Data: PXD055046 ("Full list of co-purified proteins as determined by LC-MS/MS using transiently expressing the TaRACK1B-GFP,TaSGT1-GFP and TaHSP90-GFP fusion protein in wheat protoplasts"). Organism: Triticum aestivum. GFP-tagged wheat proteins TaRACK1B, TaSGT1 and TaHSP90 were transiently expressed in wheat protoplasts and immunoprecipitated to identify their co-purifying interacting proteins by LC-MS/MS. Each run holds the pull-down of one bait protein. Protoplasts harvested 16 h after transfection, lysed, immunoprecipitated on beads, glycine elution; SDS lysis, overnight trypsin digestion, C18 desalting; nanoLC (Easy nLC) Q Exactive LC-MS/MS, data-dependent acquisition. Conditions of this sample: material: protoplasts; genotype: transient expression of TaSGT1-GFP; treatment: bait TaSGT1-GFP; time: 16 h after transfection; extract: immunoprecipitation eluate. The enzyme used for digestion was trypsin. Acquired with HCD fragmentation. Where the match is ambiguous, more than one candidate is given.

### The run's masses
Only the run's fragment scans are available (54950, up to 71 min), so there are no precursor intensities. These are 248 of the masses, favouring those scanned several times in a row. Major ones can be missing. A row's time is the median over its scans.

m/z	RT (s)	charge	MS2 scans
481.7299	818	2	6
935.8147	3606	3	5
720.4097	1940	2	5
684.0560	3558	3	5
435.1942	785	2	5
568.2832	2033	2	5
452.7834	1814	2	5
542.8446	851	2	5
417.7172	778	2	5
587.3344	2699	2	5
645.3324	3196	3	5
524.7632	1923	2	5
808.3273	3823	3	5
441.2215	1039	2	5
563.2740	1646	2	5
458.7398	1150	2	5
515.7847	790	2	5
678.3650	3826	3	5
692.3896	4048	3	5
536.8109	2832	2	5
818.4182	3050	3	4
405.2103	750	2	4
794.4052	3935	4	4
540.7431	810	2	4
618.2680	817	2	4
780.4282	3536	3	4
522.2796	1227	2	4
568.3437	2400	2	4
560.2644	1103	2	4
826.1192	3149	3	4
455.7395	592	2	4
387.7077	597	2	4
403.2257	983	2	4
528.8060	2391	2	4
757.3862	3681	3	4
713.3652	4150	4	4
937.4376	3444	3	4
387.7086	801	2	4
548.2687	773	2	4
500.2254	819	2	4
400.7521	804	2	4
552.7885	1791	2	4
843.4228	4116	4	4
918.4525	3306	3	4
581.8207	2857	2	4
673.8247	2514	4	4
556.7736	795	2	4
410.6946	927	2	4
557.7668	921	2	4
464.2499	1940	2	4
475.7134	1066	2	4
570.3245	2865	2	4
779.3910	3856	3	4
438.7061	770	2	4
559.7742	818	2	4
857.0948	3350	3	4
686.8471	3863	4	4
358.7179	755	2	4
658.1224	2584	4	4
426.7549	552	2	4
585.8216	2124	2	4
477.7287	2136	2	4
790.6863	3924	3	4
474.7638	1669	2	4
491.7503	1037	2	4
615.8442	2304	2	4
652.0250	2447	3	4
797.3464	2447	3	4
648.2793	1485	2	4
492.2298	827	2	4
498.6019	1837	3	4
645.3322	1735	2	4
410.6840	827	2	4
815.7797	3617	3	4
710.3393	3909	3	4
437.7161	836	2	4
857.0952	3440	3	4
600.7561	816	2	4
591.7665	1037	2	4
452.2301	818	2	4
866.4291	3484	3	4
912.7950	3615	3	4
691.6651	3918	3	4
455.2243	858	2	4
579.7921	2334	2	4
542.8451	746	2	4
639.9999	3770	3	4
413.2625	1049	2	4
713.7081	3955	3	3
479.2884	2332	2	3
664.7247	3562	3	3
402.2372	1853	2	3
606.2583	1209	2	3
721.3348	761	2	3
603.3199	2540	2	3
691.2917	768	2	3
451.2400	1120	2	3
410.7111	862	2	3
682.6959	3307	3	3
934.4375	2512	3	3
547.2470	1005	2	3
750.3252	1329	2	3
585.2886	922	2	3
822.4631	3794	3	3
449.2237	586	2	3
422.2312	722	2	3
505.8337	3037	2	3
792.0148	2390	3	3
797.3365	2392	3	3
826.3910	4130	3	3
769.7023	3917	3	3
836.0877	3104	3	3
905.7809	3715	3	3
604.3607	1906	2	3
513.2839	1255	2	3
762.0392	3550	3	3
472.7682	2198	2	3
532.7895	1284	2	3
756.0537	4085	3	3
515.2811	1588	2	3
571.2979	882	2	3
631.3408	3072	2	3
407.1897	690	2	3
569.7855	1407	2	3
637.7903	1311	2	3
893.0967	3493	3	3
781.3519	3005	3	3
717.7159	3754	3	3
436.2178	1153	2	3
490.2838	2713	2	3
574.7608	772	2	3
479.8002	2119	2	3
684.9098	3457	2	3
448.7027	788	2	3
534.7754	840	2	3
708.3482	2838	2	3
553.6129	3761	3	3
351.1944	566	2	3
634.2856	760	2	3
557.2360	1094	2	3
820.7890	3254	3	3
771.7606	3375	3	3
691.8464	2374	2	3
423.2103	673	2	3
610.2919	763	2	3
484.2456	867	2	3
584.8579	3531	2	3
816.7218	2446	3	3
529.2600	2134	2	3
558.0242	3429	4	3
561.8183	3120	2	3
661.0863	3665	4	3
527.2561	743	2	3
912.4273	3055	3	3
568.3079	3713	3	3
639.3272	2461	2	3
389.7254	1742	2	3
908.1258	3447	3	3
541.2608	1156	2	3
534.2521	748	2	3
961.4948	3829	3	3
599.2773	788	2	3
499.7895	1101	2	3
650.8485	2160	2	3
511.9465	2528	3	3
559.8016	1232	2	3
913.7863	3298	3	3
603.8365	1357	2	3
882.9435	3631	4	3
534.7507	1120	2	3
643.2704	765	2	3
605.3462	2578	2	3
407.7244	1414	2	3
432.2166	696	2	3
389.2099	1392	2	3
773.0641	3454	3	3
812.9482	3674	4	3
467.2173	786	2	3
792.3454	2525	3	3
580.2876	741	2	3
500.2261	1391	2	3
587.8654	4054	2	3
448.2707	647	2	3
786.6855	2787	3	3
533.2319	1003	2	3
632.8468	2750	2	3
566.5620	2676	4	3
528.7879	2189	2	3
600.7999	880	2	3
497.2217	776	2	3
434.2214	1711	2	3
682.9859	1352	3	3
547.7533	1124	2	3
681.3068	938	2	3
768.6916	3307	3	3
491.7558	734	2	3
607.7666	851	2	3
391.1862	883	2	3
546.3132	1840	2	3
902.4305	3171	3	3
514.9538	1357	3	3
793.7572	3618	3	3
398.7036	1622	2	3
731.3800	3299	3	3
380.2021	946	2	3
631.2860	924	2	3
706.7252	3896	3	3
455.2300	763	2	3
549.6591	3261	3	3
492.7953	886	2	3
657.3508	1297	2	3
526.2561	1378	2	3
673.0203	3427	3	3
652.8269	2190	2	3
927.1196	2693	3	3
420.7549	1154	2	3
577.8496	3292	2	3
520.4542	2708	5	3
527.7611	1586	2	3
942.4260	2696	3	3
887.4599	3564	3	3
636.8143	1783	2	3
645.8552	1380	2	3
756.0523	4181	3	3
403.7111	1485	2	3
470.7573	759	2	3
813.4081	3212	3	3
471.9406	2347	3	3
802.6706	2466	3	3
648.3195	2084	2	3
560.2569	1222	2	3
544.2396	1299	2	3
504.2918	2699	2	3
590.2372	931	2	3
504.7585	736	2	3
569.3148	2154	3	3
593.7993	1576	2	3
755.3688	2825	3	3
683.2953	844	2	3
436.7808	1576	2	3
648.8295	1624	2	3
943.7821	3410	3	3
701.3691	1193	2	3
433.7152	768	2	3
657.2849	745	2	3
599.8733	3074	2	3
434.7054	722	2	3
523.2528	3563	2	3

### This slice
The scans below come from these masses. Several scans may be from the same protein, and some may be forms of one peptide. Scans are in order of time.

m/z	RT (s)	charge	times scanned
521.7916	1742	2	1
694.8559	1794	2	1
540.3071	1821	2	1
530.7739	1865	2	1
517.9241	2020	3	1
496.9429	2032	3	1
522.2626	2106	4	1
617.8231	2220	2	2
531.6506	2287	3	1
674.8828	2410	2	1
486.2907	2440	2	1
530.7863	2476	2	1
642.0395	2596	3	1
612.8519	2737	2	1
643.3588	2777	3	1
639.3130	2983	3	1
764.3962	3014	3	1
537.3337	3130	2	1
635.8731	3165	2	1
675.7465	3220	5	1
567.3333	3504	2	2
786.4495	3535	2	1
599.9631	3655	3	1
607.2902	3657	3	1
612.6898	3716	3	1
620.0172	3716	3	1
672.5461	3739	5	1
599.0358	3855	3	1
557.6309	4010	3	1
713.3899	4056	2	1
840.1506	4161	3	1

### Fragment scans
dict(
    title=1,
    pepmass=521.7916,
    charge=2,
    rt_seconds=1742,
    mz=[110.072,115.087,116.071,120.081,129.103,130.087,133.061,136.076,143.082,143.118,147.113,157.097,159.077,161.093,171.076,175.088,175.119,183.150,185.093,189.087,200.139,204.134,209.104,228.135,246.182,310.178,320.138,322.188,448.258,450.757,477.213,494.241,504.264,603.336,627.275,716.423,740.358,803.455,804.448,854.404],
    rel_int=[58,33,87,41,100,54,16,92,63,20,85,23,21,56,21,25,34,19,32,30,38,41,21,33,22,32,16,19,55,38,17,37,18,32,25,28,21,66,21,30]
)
Peak assignments: nothing assigned
Assignment: none found

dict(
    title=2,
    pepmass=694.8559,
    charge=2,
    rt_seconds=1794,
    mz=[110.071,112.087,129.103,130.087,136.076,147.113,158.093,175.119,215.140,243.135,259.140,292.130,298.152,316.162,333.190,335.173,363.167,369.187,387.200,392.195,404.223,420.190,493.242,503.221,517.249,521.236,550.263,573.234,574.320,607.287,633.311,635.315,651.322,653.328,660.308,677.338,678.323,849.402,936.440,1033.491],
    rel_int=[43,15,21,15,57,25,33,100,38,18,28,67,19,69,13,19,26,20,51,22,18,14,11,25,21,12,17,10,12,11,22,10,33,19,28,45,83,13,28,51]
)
Peak assignments:
- 175.12: y1
- 849.40: y8
- 936.44: y9
- 1033.49: y10
- 517.25: y10(2+)
- 243.14: b2
- 158.09: y1-NH3
- 259.14: y2-NH3
- 215.14: a2
- 112.09: imm R-NH3
Assignment: EILPSGSVDNTTR, probability 90%
From: Serpin domain-containing protein (CFC21_056752, A0A9R1GI24)

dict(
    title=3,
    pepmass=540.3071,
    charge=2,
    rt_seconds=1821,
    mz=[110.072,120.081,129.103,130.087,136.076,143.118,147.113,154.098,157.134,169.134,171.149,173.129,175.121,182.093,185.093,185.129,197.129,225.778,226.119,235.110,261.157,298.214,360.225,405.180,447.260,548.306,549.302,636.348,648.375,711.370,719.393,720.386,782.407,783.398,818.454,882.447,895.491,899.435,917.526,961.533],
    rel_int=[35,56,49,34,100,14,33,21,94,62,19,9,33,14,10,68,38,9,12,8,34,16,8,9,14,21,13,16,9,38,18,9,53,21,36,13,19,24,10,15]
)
Peak assignments:
- 147.11: y1
- 261.16: y2
- 360.23: y3
- 447.26: y4
- 548.31: y5
- 711.37: y6
- 782.41: y7
- 895.49: y8
- 185.13: b2
- 298.21: b3
- 129.10: y1-H2O
- 130.09: y1-NH3
- 157.13: a2
- 235.11: int. AY
- 136.08: imm Y
Assignment: ALIAYTSVNK, probability 99%
From: Ubiquitin-fold modifier-conjugating enzyme 1 (CFC21_058867, A0A9R1GPQ8)

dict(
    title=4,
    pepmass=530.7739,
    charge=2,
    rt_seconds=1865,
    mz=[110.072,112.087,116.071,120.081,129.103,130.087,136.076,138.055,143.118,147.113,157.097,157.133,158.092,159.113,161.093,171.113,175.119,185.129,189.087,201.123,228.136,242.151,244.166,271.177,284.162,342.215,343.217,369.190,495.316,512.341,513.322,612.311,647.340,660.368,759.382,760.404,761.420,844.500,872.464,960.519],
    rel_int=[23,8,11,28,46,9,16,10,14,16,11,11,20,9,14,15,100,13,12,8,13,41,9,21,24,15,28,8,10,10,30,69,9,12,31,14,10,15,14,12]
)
Peak assignments:
- 612.31: y5
- 759.38: y6
- 872.46: y7
- 189.09: b2
- 284.16: b3-H2O
- 161.09: a2
- 369.19: int. PRD
- 112.09: imm R-NH3
- 120.08: imm F
Assignment: TSLFPRDPQ, probability 60%

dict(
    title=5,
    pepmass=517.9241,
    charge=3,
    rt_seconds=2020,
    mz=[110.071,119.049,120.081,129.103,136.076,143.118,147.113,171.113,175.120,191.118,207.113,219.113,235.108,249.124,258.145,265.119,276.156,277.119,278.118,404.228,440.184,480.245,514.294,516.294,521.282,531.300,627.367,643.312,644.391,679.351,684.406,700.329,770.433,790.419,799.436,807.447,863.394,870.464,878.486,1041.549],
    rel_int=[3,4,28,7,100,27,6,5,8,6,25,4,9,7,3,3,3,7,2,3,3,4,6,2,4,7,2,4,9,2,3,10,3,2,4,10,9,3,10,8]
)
Peak assignments:
- 147.11: y1
- 531.30: y4
- 644.39: y5
- 807.45: y6
- 404.23: y6(2+)
- 878.49: y7
- 1041.55: y8
- 521.28: y8(2+)
- 235.11: b2
- 129.10: y1-H2O
- 790.42: y6-NH3
- 207.11: a2
- 191.12: int. AF-CO
- 219.11: int. AF
- 249.12: int. FE-CO
- 277.12: int. FE
- 440.18: int. FEY
- 120.08: imm F
- 136.08: imm Y
Assignment: YAFEYAYLNNRK, probability 99%
From: Isopropylmalate dehydrogenase-like domain-containing protein (LOC123144694, A0A3B6QHG5)

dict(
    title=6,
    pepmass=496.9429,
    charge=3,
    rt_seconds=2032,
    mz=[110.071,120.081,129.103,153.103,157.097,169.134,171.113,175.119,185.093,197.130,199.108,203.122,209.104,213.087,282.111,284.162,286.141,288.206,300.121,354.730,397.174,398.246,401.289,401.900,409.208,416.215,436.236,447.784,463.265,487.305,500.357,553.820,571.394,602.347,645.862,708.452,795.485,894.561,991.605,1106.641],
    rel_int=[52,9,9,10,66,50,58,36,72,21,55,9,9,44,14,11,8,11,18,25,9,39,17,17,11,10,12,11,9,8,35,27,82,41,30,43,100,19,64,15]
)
Peak assignments:
- 175.12: y1
- 288.21: y2
- 401.29: y3
- 500.36: y4
- 571.39: y5
- 708.45: y6
- 354.73: y6(2+)
- 795.49: y7
- 398.25: y7(2+)
- 894.56: y8
- 447.78: y8(2+)
- 991.61: y9
- 1106.64: y10
- 553.82: y10(2+)
- 602.35: y11(2+)
- 401.90: y11(3+)
- 645.86: y12(2+)
- 463.27: y13(3+)
- 199.11: b2
- 286.14: b3
- 487.31: y9-H2O(2+)
- 171.11: a2
- 157.10: int. PS-CO
- 169.13: int. PV-CO
- 185.09: int. PS
- 197.13: int. PV
- 209.10: int. HA
- 213.09: int. PD
- 282.11: int. SPD-H2O
- 284.16: int. PVS
- 300.12: int. SPD
- 397.17: int. PSPD
- 409.21: int. PDPV
- 110.07: imm H
Assignment: TPSPDPVSHAVLLR, probability 99%
From: Geranylgeranyl pyrophosphate synthase (LOC123145055, A0A3B6QJ47)

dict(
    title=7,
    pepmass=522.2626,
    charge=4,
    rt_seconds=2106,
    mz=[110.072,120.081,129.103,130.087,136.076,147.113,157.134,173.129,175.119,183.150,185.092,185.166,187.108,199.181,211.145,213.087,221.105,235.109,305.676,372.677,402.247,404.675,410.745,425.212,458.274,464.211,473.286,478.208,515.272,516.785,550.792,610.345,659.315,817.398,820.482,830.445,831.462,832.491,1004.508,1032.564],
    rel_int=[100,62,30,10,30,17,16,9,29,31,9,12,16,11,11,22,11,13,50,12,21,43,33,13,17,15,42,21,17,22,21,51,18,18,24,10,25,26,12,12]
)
Peak assignments:
- 175.12: y1
- 402.25: y4
- 473.29: y5
- 610.35: y6
- 305.68: y6(2+)
- 820.48: y8
- 410.75: y8(2+)
- 1032.56: y10
- 516.79: y10(2+)
- 404.68: b7(2+)
- 478.21: b8(2+)
- 221.11: b2-CH4SO
- 183.15: int. PI-CO
- 185.09: int. PD-CO
- 211.15: int. PI
- 213.09: int. PD
- 110.07: imm H
- 120.08: imm F
Assignment: M(+15.99)HTLGHDFVPDPIHAGGLR, probability 90%
From: tryptophan synthase (CFC21_110355, A0A9R1NDV8)

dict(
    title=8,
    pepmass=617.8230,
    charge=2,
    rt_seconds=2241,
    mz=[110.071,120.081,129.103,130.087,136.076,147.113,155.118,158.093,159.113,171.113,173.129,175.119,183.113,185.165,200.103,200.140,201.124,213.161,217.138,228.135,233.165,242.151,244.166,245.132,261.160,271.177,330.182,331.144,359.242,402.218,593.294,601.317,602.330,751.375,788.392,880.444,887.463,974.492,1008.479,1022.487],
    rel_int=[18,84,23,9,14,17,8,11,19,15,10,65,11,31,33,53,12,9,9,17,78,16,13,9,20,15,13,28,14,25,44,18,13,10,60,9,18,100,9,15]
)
Peak assignments:
- 175.12: y1
- 359.24: y3
- 602.33: y5
- 788.39: y7
- 887.46: y8
- 974.49: y9
- 261.16: b2
- 158.09: y1-NH3
- 271.18: y2-NH3
- 330.18: b3-H2O
- 233.17: a2
- 173.13: int. IS-CO
- 183.11: int. IS-H2O
- 201.12: int. IS
- 120.08: imm F
Assignment: FISVGEQDALR, probability 99%
From: Uncharacterized protein (LOC123113257, A0A3B6LT00)

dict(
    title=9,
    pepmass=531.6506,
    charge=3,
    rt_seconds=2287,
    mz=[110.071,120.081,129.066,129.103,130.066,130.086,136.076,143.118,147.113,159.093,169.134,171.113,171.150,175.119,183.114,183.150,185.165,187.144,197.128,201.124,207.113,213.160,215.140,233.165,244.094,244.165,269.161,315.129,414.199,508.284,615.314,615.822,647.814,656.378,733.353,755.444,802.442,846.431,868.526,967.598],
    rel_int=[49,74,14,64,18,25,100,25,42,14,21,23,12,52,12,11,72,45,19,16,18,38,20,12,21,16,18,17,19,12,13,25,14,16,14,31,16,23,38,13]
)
Peak assignments:
- 147.11: y1
- 656.38: y6
- 755.44: y7
- 868.53: y8
- 967.60: y9
- 213.16: b2
- 129.10: y1-H2O
- 130.09: y1-NH3
- 185.17: a2
- 315.13: int. ADQ
- 414.20: int. VADQ
- 110.07: imm H
Assignment: IVVADQVIVSHAITK, probability 90%
From: Translation initiation factor eIF2B subunit delta (CFC21_067520, A0A9R1KNN0)

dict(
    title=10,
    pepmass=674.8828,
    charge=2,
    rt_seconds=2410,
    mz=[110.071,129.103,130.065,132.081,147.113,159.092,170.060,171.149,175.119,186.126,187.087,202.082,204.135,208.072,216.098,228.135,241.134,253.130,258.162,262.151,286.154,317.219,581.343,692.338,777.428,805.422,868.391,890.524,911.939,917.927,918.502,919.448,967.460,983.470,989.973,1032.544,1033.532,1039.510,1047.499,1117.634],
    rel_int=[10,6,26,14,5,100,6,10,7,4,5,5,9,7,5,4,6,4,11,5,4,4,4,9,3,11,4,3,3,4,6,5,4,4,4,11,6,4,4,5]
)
Peak assignments:
- 147.11: y1
- 204.14: y2
- 317.22: y3
- 692.34: b6
- 805.42: b7
- 918.50: b8
- 1032.54: b9
- 129.10: y1-H2O
- 777.43: a7
Assignment: RSDGIYIINLGK, probability 99%
From: a variant or close relative of Small ribosomal subunit protein uS2 (CAMPLR22A2D_LOCUS1579, A0A9R1JER0)

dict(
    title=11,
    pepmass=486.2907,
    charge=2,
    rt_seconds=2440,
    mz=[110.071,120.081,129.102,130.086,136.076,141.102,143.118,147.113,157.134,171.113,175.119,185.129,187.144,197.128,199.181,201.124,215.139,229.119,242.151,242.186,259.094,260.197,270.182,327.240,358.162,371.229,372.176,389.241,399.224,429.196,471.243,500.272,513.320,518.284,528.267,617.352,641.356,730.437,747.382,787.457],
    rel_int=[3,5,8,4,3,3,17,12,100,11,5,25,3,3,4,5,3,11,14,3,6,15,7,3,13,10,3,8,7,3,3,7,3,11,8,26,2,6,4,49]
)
Peak assignments:
- 147.11: y1
- 260.20: y2
- 389.24: y3
- 518.28: y4
- 617.35: y5
- 730.44: y6
- 787.46: y7
- 185.13: b2
- 242.15: b3
- 129.10: y1-H2O
- 130.09: y1-NH3
- 242.19: y2-H2O
- 371.23: y3-H2O
- 500.27: y4-H2O
- 157.13: a2
- 143.12: int. LG-CO
- 171.11: int. LG
- 201.12: int. VE-CO
- 229.12: int. VE
- 259.09: int. EE
- 270.18: int. GIV
- 358.16: int. VEE
- 372.18: int. EEL
- 399.22: int. GIVE
- 471.24: int. IVEE
Assignment: ALGIVEELK, probability 99%
From: Geranylgeranyl pyrophosphate synthase (LOC123145055, A0A3B6QJ47)

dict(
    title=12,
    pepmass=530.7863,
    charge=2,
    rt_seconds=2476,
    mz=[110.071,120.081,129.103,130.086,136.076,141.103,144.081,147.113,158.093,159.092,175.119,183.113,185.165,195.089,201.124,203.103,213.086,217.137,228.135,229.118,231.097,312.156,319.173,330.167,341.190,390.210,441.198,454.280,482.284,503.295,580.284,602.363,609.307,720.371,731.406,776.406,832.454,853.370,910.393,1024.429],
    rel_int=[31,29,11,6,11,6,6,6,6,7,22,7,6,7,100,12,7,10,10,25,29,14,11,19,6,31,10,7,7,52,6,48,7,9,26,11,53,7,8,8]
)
Peak assignments:
- 175.12: y1
- 319.17: y3
- 390.21: y4
- 503.30: y5
- 602.36: y6
- 731.41: y7
- 832.45: y8
- 229.12: b2
- 330.17: b3
- 158.09: y1-NH3
- 312.16: b3-H2O
- 441.20: b4-H2O
- 201.12: a2
- 203.10: int. TE-CO
- 213.09: int. TE-H2O
- 231.10: int. TE
Assignment: DITEVIASGR, probability 99%
From: Acidic ribosomal protein (Q7XYD5)

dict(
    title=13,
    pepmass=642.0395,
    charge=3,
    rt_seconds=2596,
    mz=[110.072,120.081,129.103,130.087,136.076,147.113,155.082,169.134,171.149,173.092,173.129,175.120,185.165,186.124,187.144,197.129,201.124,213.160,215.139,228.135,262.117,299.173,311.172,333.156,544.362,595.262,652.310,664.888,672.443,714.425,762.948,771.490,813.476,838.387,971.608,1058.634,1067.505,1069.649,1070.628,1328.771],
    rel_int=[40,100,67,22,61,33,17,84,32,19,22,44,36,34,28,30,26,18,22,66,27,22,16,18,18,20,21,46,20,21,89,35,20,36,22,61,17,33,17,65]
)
Peak assignments:
- 147.11: y1
- 544.36: y4
- 771.49: y6
- 971.61: y8
- 1058.63: y9
- 1328.77: y13
- 664.89: y13(2+)
- 714.43: y14(2+)
- 762.95: y15(2+)
- 813.48: y16(2+)
- 228.14: b3
- 299.17: b4
- 129.10: y1-H2O
- 130.09: y1-NH3
- 311.17: int. PVGG
Assignment: GGLATPVGGGVSSLNLQLRK, probability 99%
From: Isopropylmalate dehydrogenase-like domain-containing protein (LOC123144694, A0A3B6QHG5)

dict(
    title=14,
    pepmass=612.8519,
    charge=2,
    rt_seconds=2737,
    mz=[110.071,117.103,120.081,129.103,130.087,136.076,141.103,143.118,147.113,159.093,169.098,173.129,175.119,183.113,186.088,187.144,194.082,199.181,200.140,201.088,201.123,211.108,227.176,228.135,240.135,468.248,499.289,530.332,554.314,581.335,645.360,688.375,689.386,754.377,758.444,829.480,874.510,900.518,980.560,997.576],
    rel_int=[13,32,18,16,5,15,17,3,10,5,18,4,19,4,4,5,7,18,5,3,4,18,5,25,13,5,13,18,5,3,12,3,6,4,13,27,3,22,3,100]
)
Peak assignments:
- 175.12: y1
- 530.33: y4
- 645.36: y5
- 758.44: y6
- 829.48: y7
- 900.52: y8
- 997.58: y9
- 499.29: y9(2+)
- 228.14: b2
- 554.31: y10-H2O(2+)
- 211.11: b2-NH3
- 200.14: a2
- 141.10: int. PA-CO
- 169.10: int. PA
- 199.18: int. LI-CO
- 227.18: int. LI
- 240.14: int. PAA
- 468.25: int. PAALD
- 581.34: int. PAALDL
Assignment: VQPAALDLIER, probability 99%
From: Mitogen-activated protein kinase (LOC542829, A7L5U5)

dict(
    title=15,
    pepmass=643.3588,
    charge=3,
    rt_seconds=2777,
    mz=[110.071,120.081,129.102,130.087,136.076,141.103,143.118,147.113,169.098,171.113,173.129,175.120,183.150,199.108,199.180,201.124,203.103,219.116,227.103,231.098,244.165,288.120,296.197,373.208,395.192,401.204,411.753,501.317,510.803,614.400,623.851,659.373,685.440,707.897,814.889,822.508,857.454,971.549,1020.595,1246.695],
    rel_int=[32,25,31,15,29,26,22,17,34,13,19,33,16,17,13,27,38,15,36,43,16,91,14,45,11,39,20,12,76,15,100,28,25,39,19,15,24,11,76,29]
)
Peak assignments:
- 175.12: y1
- 501.32: y5
- 614.40: y6
- 685.44: y7
- 411.75: y8(2+)
- 1020.60: y10
- 510.80: y10(2+)
- 1246.70: y12
- 623.85: y12(2+)
- 659.37: y13(2+)
- 707.90: y14(2+)
- 231.10: b2
- 288.12: b3
- 401.20: b4
- 203.10: a2
- 373.21: a4
- 141.10: int. PA-CO
- 143.12: int. GI-CO
- 169.10: int. PA
- 171.11: int. GI
- 199.11: int. PT
- 227.10: int. PE
- 395.19: int. PAPE
- 110.07: imm H
Assignment: TEGIIPAPEPTHAIAAAIR, probability 99%
From: tryptophan synthase (CFC21_110355, A0A9R1NDV8)

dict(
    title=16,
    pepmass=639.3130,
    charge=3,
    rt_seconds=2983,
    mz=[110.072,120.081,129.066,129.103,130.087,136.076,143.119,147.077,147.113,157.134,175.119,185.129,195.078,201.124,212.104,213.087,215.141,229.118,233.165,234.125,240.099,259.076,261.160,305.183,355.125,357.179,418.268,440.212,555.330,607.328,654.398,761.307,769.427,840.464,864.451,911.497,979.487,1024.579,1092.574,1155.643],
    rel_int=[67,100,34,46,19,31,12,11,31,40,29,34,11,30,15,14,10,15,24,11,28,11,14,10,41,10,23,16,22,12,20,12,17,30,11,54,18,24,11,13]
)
Peak assignments:
- 147.11: y1
- 305.18: y3
- 418.27: y4
- 555.33: y5
- 654.40: y6
- 769.43: y7
- 840.46: y8
- 911.50: y9
- 1024.58: y10
- 761.31: b6
- 129.10: y1-H2O
- 130.09: y1-NH3
- 201.12: y4-NH3(2+)
- 240.10: b2-H2O
- 355.13: b3-H2O
- 157.13: int. LA-CO
- 185.13: int. LA
- 229.12: int. DI
- 357.18: int. QDI
- 110.07: imm H
Assignment: EQDIQM(+15.99)MLAADVHLGTK, probability 80%; or EQDIQMM(+15.99)LAADVHLGTK, probability 15%
From: Small ribosomal subunit protein uS2 (CAMPLR22A2D_LOCUS1579, A0A9R1JER0)

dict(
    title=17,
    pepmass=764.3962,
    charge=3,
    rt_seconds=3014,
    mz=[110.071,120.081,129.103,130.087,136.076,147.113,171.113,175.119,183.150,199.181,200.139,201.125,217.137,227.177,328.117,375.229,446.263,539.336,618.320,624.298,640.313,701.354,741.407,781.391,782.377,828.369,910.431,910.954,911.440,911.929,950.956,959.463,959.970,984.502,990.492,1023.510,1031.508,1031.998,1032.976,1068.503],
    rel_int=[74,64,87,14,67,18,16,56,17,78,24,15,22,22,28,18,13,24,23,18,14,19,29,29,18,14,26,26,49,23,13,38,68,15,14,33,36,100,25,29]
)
Peak assignments:
- 375.23: y3
- 446.26: y4
- 701.35: b7
- 990.49: b10
- 624.30: b12(2+)
Assignment: TRDLGGTSTTQEVTDAVIAKLD, probability 60%
From: Isopropylmalate dehydrogenase-like domain-containing protein (LOC123144694, A0A3B6QHG5), if the peptide is right

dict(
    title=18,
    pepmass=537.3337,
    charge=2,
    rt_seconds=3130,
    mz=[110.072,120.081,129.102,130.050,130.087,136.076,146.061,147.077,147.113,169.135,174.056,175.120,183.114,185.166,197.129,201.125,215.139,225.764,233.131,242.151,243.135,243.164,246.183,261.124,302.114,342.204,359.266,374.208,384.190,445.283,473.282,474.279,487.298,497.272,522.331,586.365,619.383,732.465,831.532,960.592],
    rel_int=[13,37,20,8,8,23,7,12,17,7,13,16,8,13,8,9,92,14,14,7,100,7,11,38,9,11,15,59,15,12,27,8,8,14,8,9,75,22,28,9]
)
Peak assignments:
- 147.11: y1
- 246.18: y2
- 359.27: y3
- 522.33: y4
- 619.38: y5
- 732.47: y6
- 831.53: y7
- 243.14: b2
- 342.20: b3
- 129.10: y1-H2O
- 130.09: y1-NH3
- 215.14: a2
- 233.13: int. PY-CO
- 261.12: int. PY
- 374.21: int. LPY
- 136.08: imm Y
Assignment: LEVLPYLVK, probability 99%
From: Translation initiation factor eIF2B subunit gamma (LOC123164680, A0A3B6TLR2)

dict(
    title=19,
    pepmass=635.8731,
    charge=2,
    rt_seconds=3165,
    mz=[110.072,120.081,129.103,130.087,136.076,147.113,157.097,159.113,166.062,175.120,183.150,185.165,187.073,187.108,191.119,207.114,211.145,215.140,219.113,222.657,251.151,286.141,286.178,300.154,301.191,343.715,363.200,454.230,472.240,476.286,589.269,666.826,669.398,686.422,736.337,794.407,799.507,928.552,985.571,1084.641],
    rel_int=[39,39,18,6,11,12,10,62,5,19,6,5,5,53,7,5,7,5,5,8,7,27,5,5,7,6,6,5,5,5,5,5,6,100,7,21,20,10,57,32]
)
Peak assignments:
- 175.12: y1
- 363.20: y3
- 476.29: y4
- 686.42: y6
- 343.72: y6(2+)
- 799.51: y7
- 928.55: y8
- 985.57: y9
- 1084.64: y10
- 187.11: b2
- 286.18: b3
- 472.24: b5
- 669.40: y6-NH3
- 454.23: b5-H2O
- 159.11: a2
- 129.10: int. VG-CO
- 157.10: int. VG
- 183.15: int. IP-CO
- 187.07: int. GE
- 211.15: int. IP
- 286.14: int. VGE
- 300.15: int. GEI
Assignment: SVVGEIPLLSTR, probability 99%
From: Ubiquitin-fold modifier-conjugating enzyme 1 (CFC21_058867, A0A9R1GPQ8)

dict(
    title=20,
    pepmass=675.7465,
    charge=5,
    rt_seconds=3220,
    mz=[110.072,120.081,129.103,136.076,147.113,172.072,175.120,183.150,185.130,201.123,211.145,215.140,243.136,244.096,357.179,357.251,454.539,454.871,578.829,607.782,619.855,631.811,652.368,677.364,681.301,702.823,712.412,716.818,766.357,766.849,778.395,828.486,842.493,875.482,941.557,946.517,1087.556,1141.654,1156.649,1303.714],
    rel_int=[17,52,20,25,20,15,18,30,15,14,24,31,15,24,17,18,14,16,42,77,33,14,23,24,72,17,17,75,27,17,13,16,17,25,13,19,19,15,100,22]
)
Peak assignments:
- 175.12: y1
- 712.41: y6
- 875.48: y7
- 946.52: y8
- 1156.65: y10
- 578.83: y10(2+)
- 1303.71: y11
- 652.37: y11(2+)
- 778.40: b8
- 607.78: b12(2+)
- 681.30: b13(2+)
- 454.54: b13(3+)
- 716.82: b14(2+)
- 766.36: b15(2+)
- 183.15: int. PL-CO
- 185.13: int. LA
- 201.12: int. IS
- 211.15: int. PL
- 244.10: int. AGD
- 357.18: int. LAGD
- 110.07: imm H
- 120.08: imm F
- 136.08: imm Y
- 454.87: b13(3+) 13C
Assignment: GRPSTHAAYGTDM(+15.99)AVLAGDALFPLAYTHVISR, probability 90%
From: Geranylgeranyl pyrophosphate synthase (LOC123145055, A0A3B6QJ47)

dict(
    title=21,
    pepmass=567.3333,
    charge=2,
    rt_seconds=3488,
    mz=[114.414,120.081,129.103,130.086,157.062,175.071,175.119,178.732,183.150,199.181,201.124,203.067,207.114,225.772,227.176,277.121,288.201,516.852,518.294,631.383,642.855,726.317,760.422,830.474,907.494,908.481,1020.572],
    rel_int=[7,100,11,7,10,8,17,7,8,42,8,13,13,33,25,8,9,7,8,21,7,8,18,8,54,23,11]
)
Peak assignments:
- 175.12: y1
- 288.20: y2
- 518.29: y4
- 631.38: y5
- 760.42: y6
- 907.49: y7
- 1020.57: y8
- 227.18: b2
- 199.18: a2
- 277.12: int. FE
- 120.08: imm F
Assignment: LLFELTELR, probability 99%
From: Uncharacterized protein (LOC123113257, A0A3B6LT00)

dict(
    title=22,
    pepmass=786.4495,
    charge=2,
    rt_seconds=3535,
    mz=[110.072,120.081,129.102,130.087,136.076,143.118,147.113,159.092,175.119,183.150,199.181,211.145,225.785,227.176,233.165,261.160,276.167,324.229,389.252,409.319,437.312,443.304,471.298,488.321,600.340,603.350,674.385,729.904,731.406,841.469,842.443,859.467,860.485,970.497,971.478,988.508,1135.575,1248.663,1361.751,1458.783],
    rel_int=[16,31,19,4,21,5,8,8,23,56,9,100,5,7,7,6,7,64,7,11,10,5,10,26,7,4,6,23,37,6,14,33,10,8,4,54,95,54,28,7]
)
Peak assignments:
- 175.12: y1
- 276.17: y2
- 389.25: y3
- 488.32: y4
- 603.35: y5
- 674.39: y6
- 731.41: y7
- 859.47: y8
- 988.51: y9
- 1135.58: y10
- 1248.66: y11
- 1361.75: y12
- 729.90: y13(2+)
- 211.15: b2
- 324.23: b3
- 437.31: b4
- 471.30: y4-NH3
- 842.44: y8-NH3
- 970.50: y9-H2O
- 971.48: y9-NH3
- 183.15: a2
- 409.32: a4
- 199.18: int. LL-CO
- 227.18: int. LL
- 233.17: int. LF-CO
- 261.16: int. LF
- 600.34: int. PLLFE
- 120.08: imm F
Assignment: IPLLFEQGADVITR, probability 90%
From: DNA topoisomerase 6 subunit B (LOC123120981, A0A3B6LKQ7)

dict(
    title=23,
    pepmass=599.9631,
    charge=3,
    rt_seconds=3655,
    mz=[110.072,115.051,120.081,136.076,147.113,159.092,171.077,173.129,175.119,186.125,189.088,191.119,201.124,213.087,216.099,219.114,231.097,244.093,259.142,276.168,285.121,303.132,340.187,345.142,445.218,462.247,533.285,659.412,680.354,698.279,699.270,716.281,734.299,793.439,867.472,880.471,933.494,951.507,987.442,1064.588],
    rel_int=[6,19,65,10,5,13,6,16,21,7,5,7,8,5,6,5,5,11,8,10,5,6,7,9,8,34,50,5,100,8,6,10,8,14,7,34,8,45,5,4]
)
Peak assignments:
- 175.12: y1
- 276.17: y2
- 462.25: y3
- 533.29: y4
- 680.35: y5
- 793.44: y6
- 880.47: y7
- 951.51: y8
- 1064.59: y9
- 115.05: b2
- 244.09: b3
- 345.14: b4
- 734.30: b8
- 259.14: y2-NH3
- 445.22: y3-NH3
- 933.49: y8-H2O
- 716.28: b8-H2O
- 987.44: b11-H2O
- 216.10: a3
- 171.08: int. TS-H2O
- 173.13: int. SI-CO
- 189.09: int. TS
- 191.12: int. FA-CO
- 201.12: int. SI
- 213.09: int. ET-H2O
- 219.11: int. FA
- 231.10: int. ET
- 285.12: int. STN-H2O
- 303.13: int. STN
- 120.08: imm F
- 159.09: imm W
Assignment: GGETSTNSIASIFAWTR, probability 99%

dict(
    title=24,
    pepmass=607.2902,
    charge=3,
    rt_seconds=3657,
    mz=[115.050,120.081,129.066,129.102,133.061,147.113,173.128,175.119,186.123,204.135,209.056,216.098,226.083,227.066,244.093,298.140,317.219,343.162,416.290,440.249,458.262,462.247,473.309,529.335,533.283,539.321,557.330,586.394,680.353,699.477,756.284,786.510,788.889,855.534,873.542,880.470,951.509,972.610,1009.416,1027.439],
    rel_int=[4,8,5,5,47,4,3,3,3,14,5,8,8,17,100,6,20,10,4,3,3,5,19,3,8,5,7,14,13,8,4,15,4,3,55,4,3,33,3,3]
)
Peak assignments: nothing assigned
Assignment: unassigned

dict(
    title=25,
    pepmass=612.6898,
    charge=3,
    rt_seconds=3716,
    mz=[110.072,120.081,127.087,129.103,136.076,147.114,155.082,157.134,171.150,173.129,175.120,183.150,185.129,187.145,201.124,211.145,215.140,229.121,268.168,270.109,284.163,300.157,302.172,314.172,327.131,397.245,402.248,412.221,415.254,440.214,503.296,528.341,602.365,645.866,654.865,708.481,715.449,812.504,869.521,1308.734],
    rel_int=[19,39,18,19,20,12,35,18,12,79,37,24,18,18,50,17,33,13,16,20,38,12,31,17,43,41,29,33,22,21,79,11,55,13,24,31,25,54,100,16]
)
Peak assignments:
- 175.12: y1
- 402.25: y4
- 503.30: y5
- 602.37: y6
- 715.45: y7
- 812.50: y8
- 869.52: y9
- 1308.73: y14
- 654.87: y14(2+)
- 201.12: b2
- 302.17: b3
- 415.25: b4
- 528.34: b5
- 645.87: y14-H2O(2+)
- 284.16: b3-H2O
- 397.25: b4-H2O
- 173.13: a2
- 127.09: int. PG-CO
- 155.08: int. PG
- 183.15: int. IP-CO
- 187.15: int. TL-CO
- 211.15: int. IP
- 215.14: int. TL
- 268.17: int. IPG
- 270.11: int. PGD
- 327.13: int. PGDG
- 440.21: int. PGDGI
Assignment: TVTLIPGDGIGPLVTGAVR, probability 99%
From: Isopropylmalate dehydrogenase-like domain-containing protein (LOC123144694, A0A3B6QHG5)

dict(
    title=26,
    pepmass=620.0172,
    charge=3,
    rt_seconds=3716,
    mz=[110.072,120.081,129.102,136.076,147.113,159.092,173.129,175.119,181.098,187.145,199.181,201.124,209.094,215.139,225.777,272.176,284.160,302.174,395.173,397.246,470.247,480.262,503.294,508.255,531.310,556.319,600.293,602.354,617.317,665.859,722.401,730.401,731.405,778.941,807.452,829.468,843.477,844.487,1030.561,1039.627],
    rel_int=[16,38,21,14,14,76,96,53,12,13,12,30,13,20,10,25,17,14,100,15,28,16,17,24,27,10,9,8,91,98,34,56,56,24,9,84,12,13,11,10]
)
Peak assignments:
- 175.12: y1
- 503.29: y5
- 1039.63: y11
- 665.86: y14(2+)
- 722.40: y15(2+)
- 778.94: y16(2+)
- 829.47: y17(2+)
- 201.12: b2
- 302.17: b3
- 284.16: b3-H2O
- 397.25: b4-H2O
- 173.13: a2
- 187.15: int. TL-CO
- 215.14: int. TL
Assignment: TVTLIPGDGIGPLVTGAVR with a sodium ion in place of a proton (+21.982 Da) (unlocalised), probability 40%
From: Isopropylmalate dehydrogenase-like domain-containing protein (LOC123144694, A0A3B6QHG5), if the peptide is right

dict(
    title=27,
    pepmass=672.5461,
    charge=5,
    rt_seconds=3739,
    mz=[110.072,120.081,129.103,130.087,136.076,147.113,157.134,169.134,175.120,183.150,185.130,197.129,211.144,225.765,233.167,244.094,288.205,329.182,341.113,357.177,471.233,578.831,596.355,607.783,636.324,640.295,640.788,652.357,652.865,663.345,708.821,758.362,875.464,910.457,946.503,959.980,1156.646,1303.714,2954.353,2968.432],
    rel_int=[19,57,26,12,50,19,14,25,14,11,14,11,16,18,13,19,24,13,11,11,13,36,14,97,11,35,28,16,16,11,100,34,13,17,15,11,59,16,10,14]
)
Compared with scan 20, the neutral mass is about 16.00 Da lighter. Recurring here: that scan's b12(2+), y1, y7, y8, y10, y10(2+), y11 and y11(2+). Shifted by that mass, divided by the ion's charge: scan 20's b14(2+) to 708.82, b15(2+) to 758.36.
Peak assignments:
- 175.12: y1
- 875.46: y7
- 946.50: y8
- 1156.65: y10
- 578.83: y10(2+)
- 1303.71: y11
- 652.36: y11(2+)
- 636.32: b6
- 471.23: b9(2+)
- 607.78: b12(2+)
- 708.82: b14(2+)
- 758.36: b15(2+)
- 157.13: int. LA-CO
- 183.15: int. PL-CO
- 185.13: int. LA
- 211.14: int. PL
- 244.09: int. AGD
- 357.18: int. LAGD
- 110.07: imm H
- 120.08: imm F
- 136.08: imm Y
- 652.87: y11(2+) 13C
Assignment: GRPSTHAAYGTDMAVLAGDALFPLAYTHVISR, probability 90%
From: Geranylgeranyl pyrophosphate synthase (LOC123145055, A0A3B6QJ47)

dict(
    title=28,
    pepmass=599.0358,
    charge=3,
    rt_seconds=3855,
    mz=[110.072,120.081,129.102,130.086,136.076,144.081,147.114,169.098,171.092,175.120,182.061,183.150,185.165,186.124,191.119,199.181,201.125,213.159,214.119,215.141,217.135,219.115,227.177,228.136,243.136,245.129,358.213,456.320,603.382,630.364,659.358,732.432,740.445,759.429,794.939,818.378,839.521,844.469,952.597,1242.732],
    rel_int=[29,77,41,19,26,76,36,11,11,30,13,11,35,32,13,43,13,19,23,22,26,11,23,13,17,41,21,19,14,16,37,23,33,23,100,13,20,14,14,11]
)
Peak assignments:
- 147.11: y1
- 456.32: y4
- 1242.73: y11
- 227.18: b2
- 129.10: y1-H2O
- 130.09: y1-NH3
- 199.18: a2
Assignment: LLNVISELESLKPIVK, probability 85%
From: MPN domain-containing protein (CFC21_008712, A0A9R1KFW6)

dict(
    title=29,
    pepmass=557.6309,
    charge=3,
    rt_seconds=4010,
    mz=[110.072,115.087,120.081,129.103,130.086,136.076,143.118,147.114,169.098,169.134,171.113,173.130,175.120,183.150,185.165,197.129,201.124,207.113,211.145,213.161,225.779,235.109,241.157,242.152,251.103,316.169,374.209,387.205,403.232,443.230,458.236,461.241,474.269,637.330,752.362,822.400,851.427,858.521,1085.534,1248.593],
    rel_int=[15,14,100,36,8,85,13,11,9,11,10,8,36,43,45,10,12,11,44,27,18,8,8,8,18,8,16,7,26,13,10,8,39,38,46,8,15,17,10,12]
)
Peak assignments:
- 175.12: y1
- 403.23: y3
- 474.27: y4
- 637.33: y5
- 752.36: y6
- 851.43: y7
- 1085.53: y9
- 1248.59: y10
- 213.16: b2
- 185.17: a2
- 143.12: int. AV-CO
- 171.11: int. AV
- 183.15: int. LP-CO
- 207.11: int. SF-CO
- 211.15: int. LP
- 235.11: int. SF
- 251.10: int. YS
- 374.21: int. PLY
- 461.24: int. PLYS
- 120.08: imm F
- 136.08: imm Y
Assignment: VLPLYSFVDYAVER, probability 99%
From: Geranylgeranyl pyrophosphate synthase (LOC123145055, A0A3B6QJ47)

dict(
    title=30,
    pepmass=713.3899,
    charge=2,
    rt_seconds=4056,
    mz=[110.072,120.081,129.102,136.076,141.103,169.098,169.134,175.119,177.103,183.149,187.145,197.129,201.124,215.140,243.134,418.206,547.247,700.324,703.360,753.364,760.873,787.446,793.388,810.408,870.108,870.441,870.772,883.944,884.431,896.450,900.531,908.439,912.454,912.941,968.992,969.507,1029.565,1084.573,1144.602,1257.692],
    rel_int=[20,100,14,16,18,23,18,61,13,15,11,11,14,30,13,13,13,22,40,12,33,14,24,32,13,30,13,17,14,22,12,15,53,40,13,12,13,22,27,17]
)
Peak assignments:
- 175.12: y1
- 787.45: y6
- 900.53: y7
- 1029.57: y8
- 1144.60: y9
- 1257.69: y10
- 169.10: b2
- 141.10: a2
Assignment: APLDELEALWLR, probability 99%
From: Methyltransferase small domain-containing protein (CFC21_069962, A0A9R1KRB1)
Likely also present: LEGERDITLGFVDLLRDDFVEQDR/4 at m/z 713.36, with b2 243.13, y3 418.21, y4 547.25, b6 700.32, y6 793.39

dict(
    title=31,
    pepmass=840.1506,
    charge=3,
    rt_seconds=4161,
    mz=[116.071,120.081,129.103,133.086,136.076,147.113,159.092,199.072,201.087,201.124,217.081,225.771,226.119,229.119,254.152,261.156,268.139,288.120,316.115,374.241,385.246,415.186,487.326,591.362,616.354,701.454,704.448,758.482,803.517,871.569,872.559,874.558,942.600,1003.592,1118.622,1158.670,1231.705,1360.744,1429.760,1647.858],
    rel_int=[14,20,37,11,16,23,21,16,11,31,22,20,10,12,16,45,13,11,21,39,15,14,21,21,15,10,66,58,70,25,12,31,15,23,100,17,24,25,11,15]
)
Peak assignments:
- 147.11: y1
- 261.16: y2
- 374.24: y3
- 487.33: y4
- 701.45: y6
- 758.48: y7
- 871.57: y8
- 942.60: y9
- 1158.67: y11
- 268.14: b2
- 591.36: b5
- 704.45: b6
- 803.52: b7
- 874.56: b8
- 1003.59: b9
- 1118.62: b10
- 1231.71: b11
- 616.35: b11(2+)
- 1360.74: b12
- 1647.86: b15
- 129.10: y1-H2O
- 1429.76: b13-H2O
- 199.07: int. ES-H2O
- 201.09: int. AE
- 201.12: int. DL-CO
- 217.08: int. ES
- 229.12: int. DL
- 288.12: int. SEA
- 316.12: int. AED
- 385.25: int. LGTL
- 415.19: int. VAED
Assignment: (-17.03)-QRPLLIVAEDLESEALGTLILNK, probability 90%
From: Chaperonin CPN60-2, mitochondrial (LOC123098748, A0A3B6JPZ3)

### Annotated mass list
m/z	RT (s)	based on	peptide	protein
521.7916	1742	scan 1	no label	-
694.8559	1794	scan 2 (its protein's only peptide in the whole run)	EILPSGSVDNTTR	Serpin domain-containing protein (A0A9R1GI24) (rests on one peptide)
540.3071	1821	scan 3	ALIAYTSVNK	Ubiquitin-fold modifier-conjugating enzyme 1 (A0A9R1GPQ8)
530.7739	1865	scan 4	TSLFPRDPQ (uncertain)	-
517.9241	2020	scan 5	YAFEYAYLNNRK	Isopropylmalate dehydrogenase-like domain-containing protein (A0A3B6QHG5)
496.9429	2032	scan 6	TPSPDPVSHAVLLR	Geranylgeranyl pyrophosphate synthase (A0A3B6QJ47)
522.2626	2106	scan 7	M(+15.99)HTLGHDFVPDPIHAGGLR	tryptophan synthase (A0A9R1NDV8)
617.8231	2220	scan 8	FISVGEQDALR	Uncharacterized protein (A0A3B6LT00)
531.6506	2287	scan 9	IVVADQVIVSHAITK	Translation initiation factor eIF2B subunit delta (A0A9R1KNN0)
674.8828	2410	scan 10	RSDGIYIINLGK	a variant or close relative of Small ribosomal subunit protein uS2 (A0A9R1JER0)
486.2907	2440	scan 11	ALGIVEELK	Geranylgeranyl pyrophosphate synthase (A0A3B6QJ47)
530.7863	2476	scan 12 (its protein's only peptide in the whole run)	DITEVIASGR	Acidic ribosomal protein (Q7XYD5) (rests on one peptide)
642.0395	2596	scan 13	GGLATPVGGGVSSLNLQLRK	Isopropylmalate dehydrogenase-like domain-containing protein (A0A3B6QHG5)
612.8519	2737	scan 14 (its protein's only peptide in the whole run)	VQPAALDLIER	Mitogen-activated protein kinase (A7L5U5) (rests on one peptide)
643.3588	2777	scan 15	TEGIIPAPEPTHAIAAAIR	tryptophan synthase (A0A9R1NDV8)
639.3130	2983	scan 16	EQDIQM(+15.99)MLAADVHLGTK (site uncertain)	Small ribosomal subunit protein uS2 (A0A9R1JER0)
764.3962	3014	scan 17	TRDLGGTSTTQEVTDAVIAKLD (uncertain)	Isopropylmalate dehydrogenase-like domain-containing protein (A0A3B6QHG5), if the peptide is right
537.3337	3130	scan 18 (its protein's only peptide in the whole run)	LEVLPYLVK	Translation initiation factor eIF2B subunit gamma (A0A3B6TLR2) (rests on one peptide)
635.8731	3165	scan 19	SVVGEIPLLSTR	Ubiquitin-fold modifier-conjugating enzyme 1 (A0A9R1GPQ8)
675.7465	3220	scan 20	GRPSTHAAYGTDM(+15.99)AVLAGDALFPLAYTHVISR	Geranylgeranyl pyrophosphate synthase (A0A3B6QJ47)
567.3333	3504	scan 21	LLFELTELR	Uncharacterized protein (A0A3B6LT00)
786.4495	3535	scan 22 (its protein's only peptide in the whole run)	IPLLFEQGADVITR	DNA topoisomerase 6 subunit B (A0A3B6LKQ7) (rests on one peptide)
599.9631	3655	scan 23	GGETSTNSIASIFAWTR	-
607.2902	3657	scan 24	no label	-
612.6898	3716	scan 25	TVTLIPGDGIGPLVTGAVR	Isopropylmalate dehydrogenase-like domain-containing protein (A0A3B6QHG5)
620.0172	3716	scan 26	TVTLIPGDGIGPLVTGAVR with a sodium ion in place of a proton (+21.982 Da); the site is not settled (only a guess)	Isopropylmalate dehydrogenase-like domain-containing protein (A0A3B6QHG5), if the peptide is right
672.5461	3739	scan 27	GRPSTHAAYGTDMAVLAGDALFPLAYTHVISR	Geranylgeranyl pyrophosphate synthase (A0A3B6QJ47)
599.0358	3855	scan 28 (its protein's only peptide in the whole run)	LLNVISELESLKPIVK	MPN domain-containing protein (A0A9R1KFW6) (rests on one peptide)
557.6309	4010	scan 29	VLPLYSFVDYAVER	Geranylgeranyl pyrophosphate synthase (A0A3B6QJ47)
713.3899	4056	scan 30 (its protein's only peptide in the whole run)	APLDELEALWLR	Methyltransferase small domain-containing protein (A0A9R1KRB1) (rests on one peptide)
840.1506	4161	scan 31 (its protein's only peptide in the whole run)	(-17.03)-QRPLLIVAEDLESEALGTLILNK	Chaperonin CPN60-2, mitochondrial (A0A3B6JPZ3) (rests on one peptide)

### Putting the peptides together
- Scans 3 and 19: 2 peptides of Ubiquitin-fold modifier-conjugating enzyme 1 (CFC21_058867, A0A9R1GPQ8). These scans cover residues 10-21 and 40-49 of its 184 residues.
- Scans 5, 13 and 25: 3 peptides of Isopropylmalate dehydrogenase-like domain-containing protein (LOC123144694, A0A3B6QHG5). These scans cover residues 43-61, 102-121 and 187-198 of its 371 residues. Scans 17 and 26 may belong here too.
- Scans 6, 11, 20, 27 and 29: 4 peptides of Geranylgeranyl pyrophosphate synthase (LOC123145055, A0A3B6QJ47). These scans cover residues 143-188, 295-303 and 321-334 of its 346 residues.
- Scans 7 and 15: 2 peptides of tryptophan synthase (CFC21_110355, A0A9R1NDV8). These scans cover residues 363-381 and 418-436 of its 493 residues.
- Scans 8 and 21: 2 peptides of Uncharacterized protein (LOC123113257, A0A3B6LT00). These scans cover residues 156-164 and 426-436 of its 992 residues.
- Scans 10 and 16: 2 peptides of Small ribosomal subunit protein uS2 (CAMPLR22A2D_LOCUS1579, A0A9R1JER0) or of its close relatives.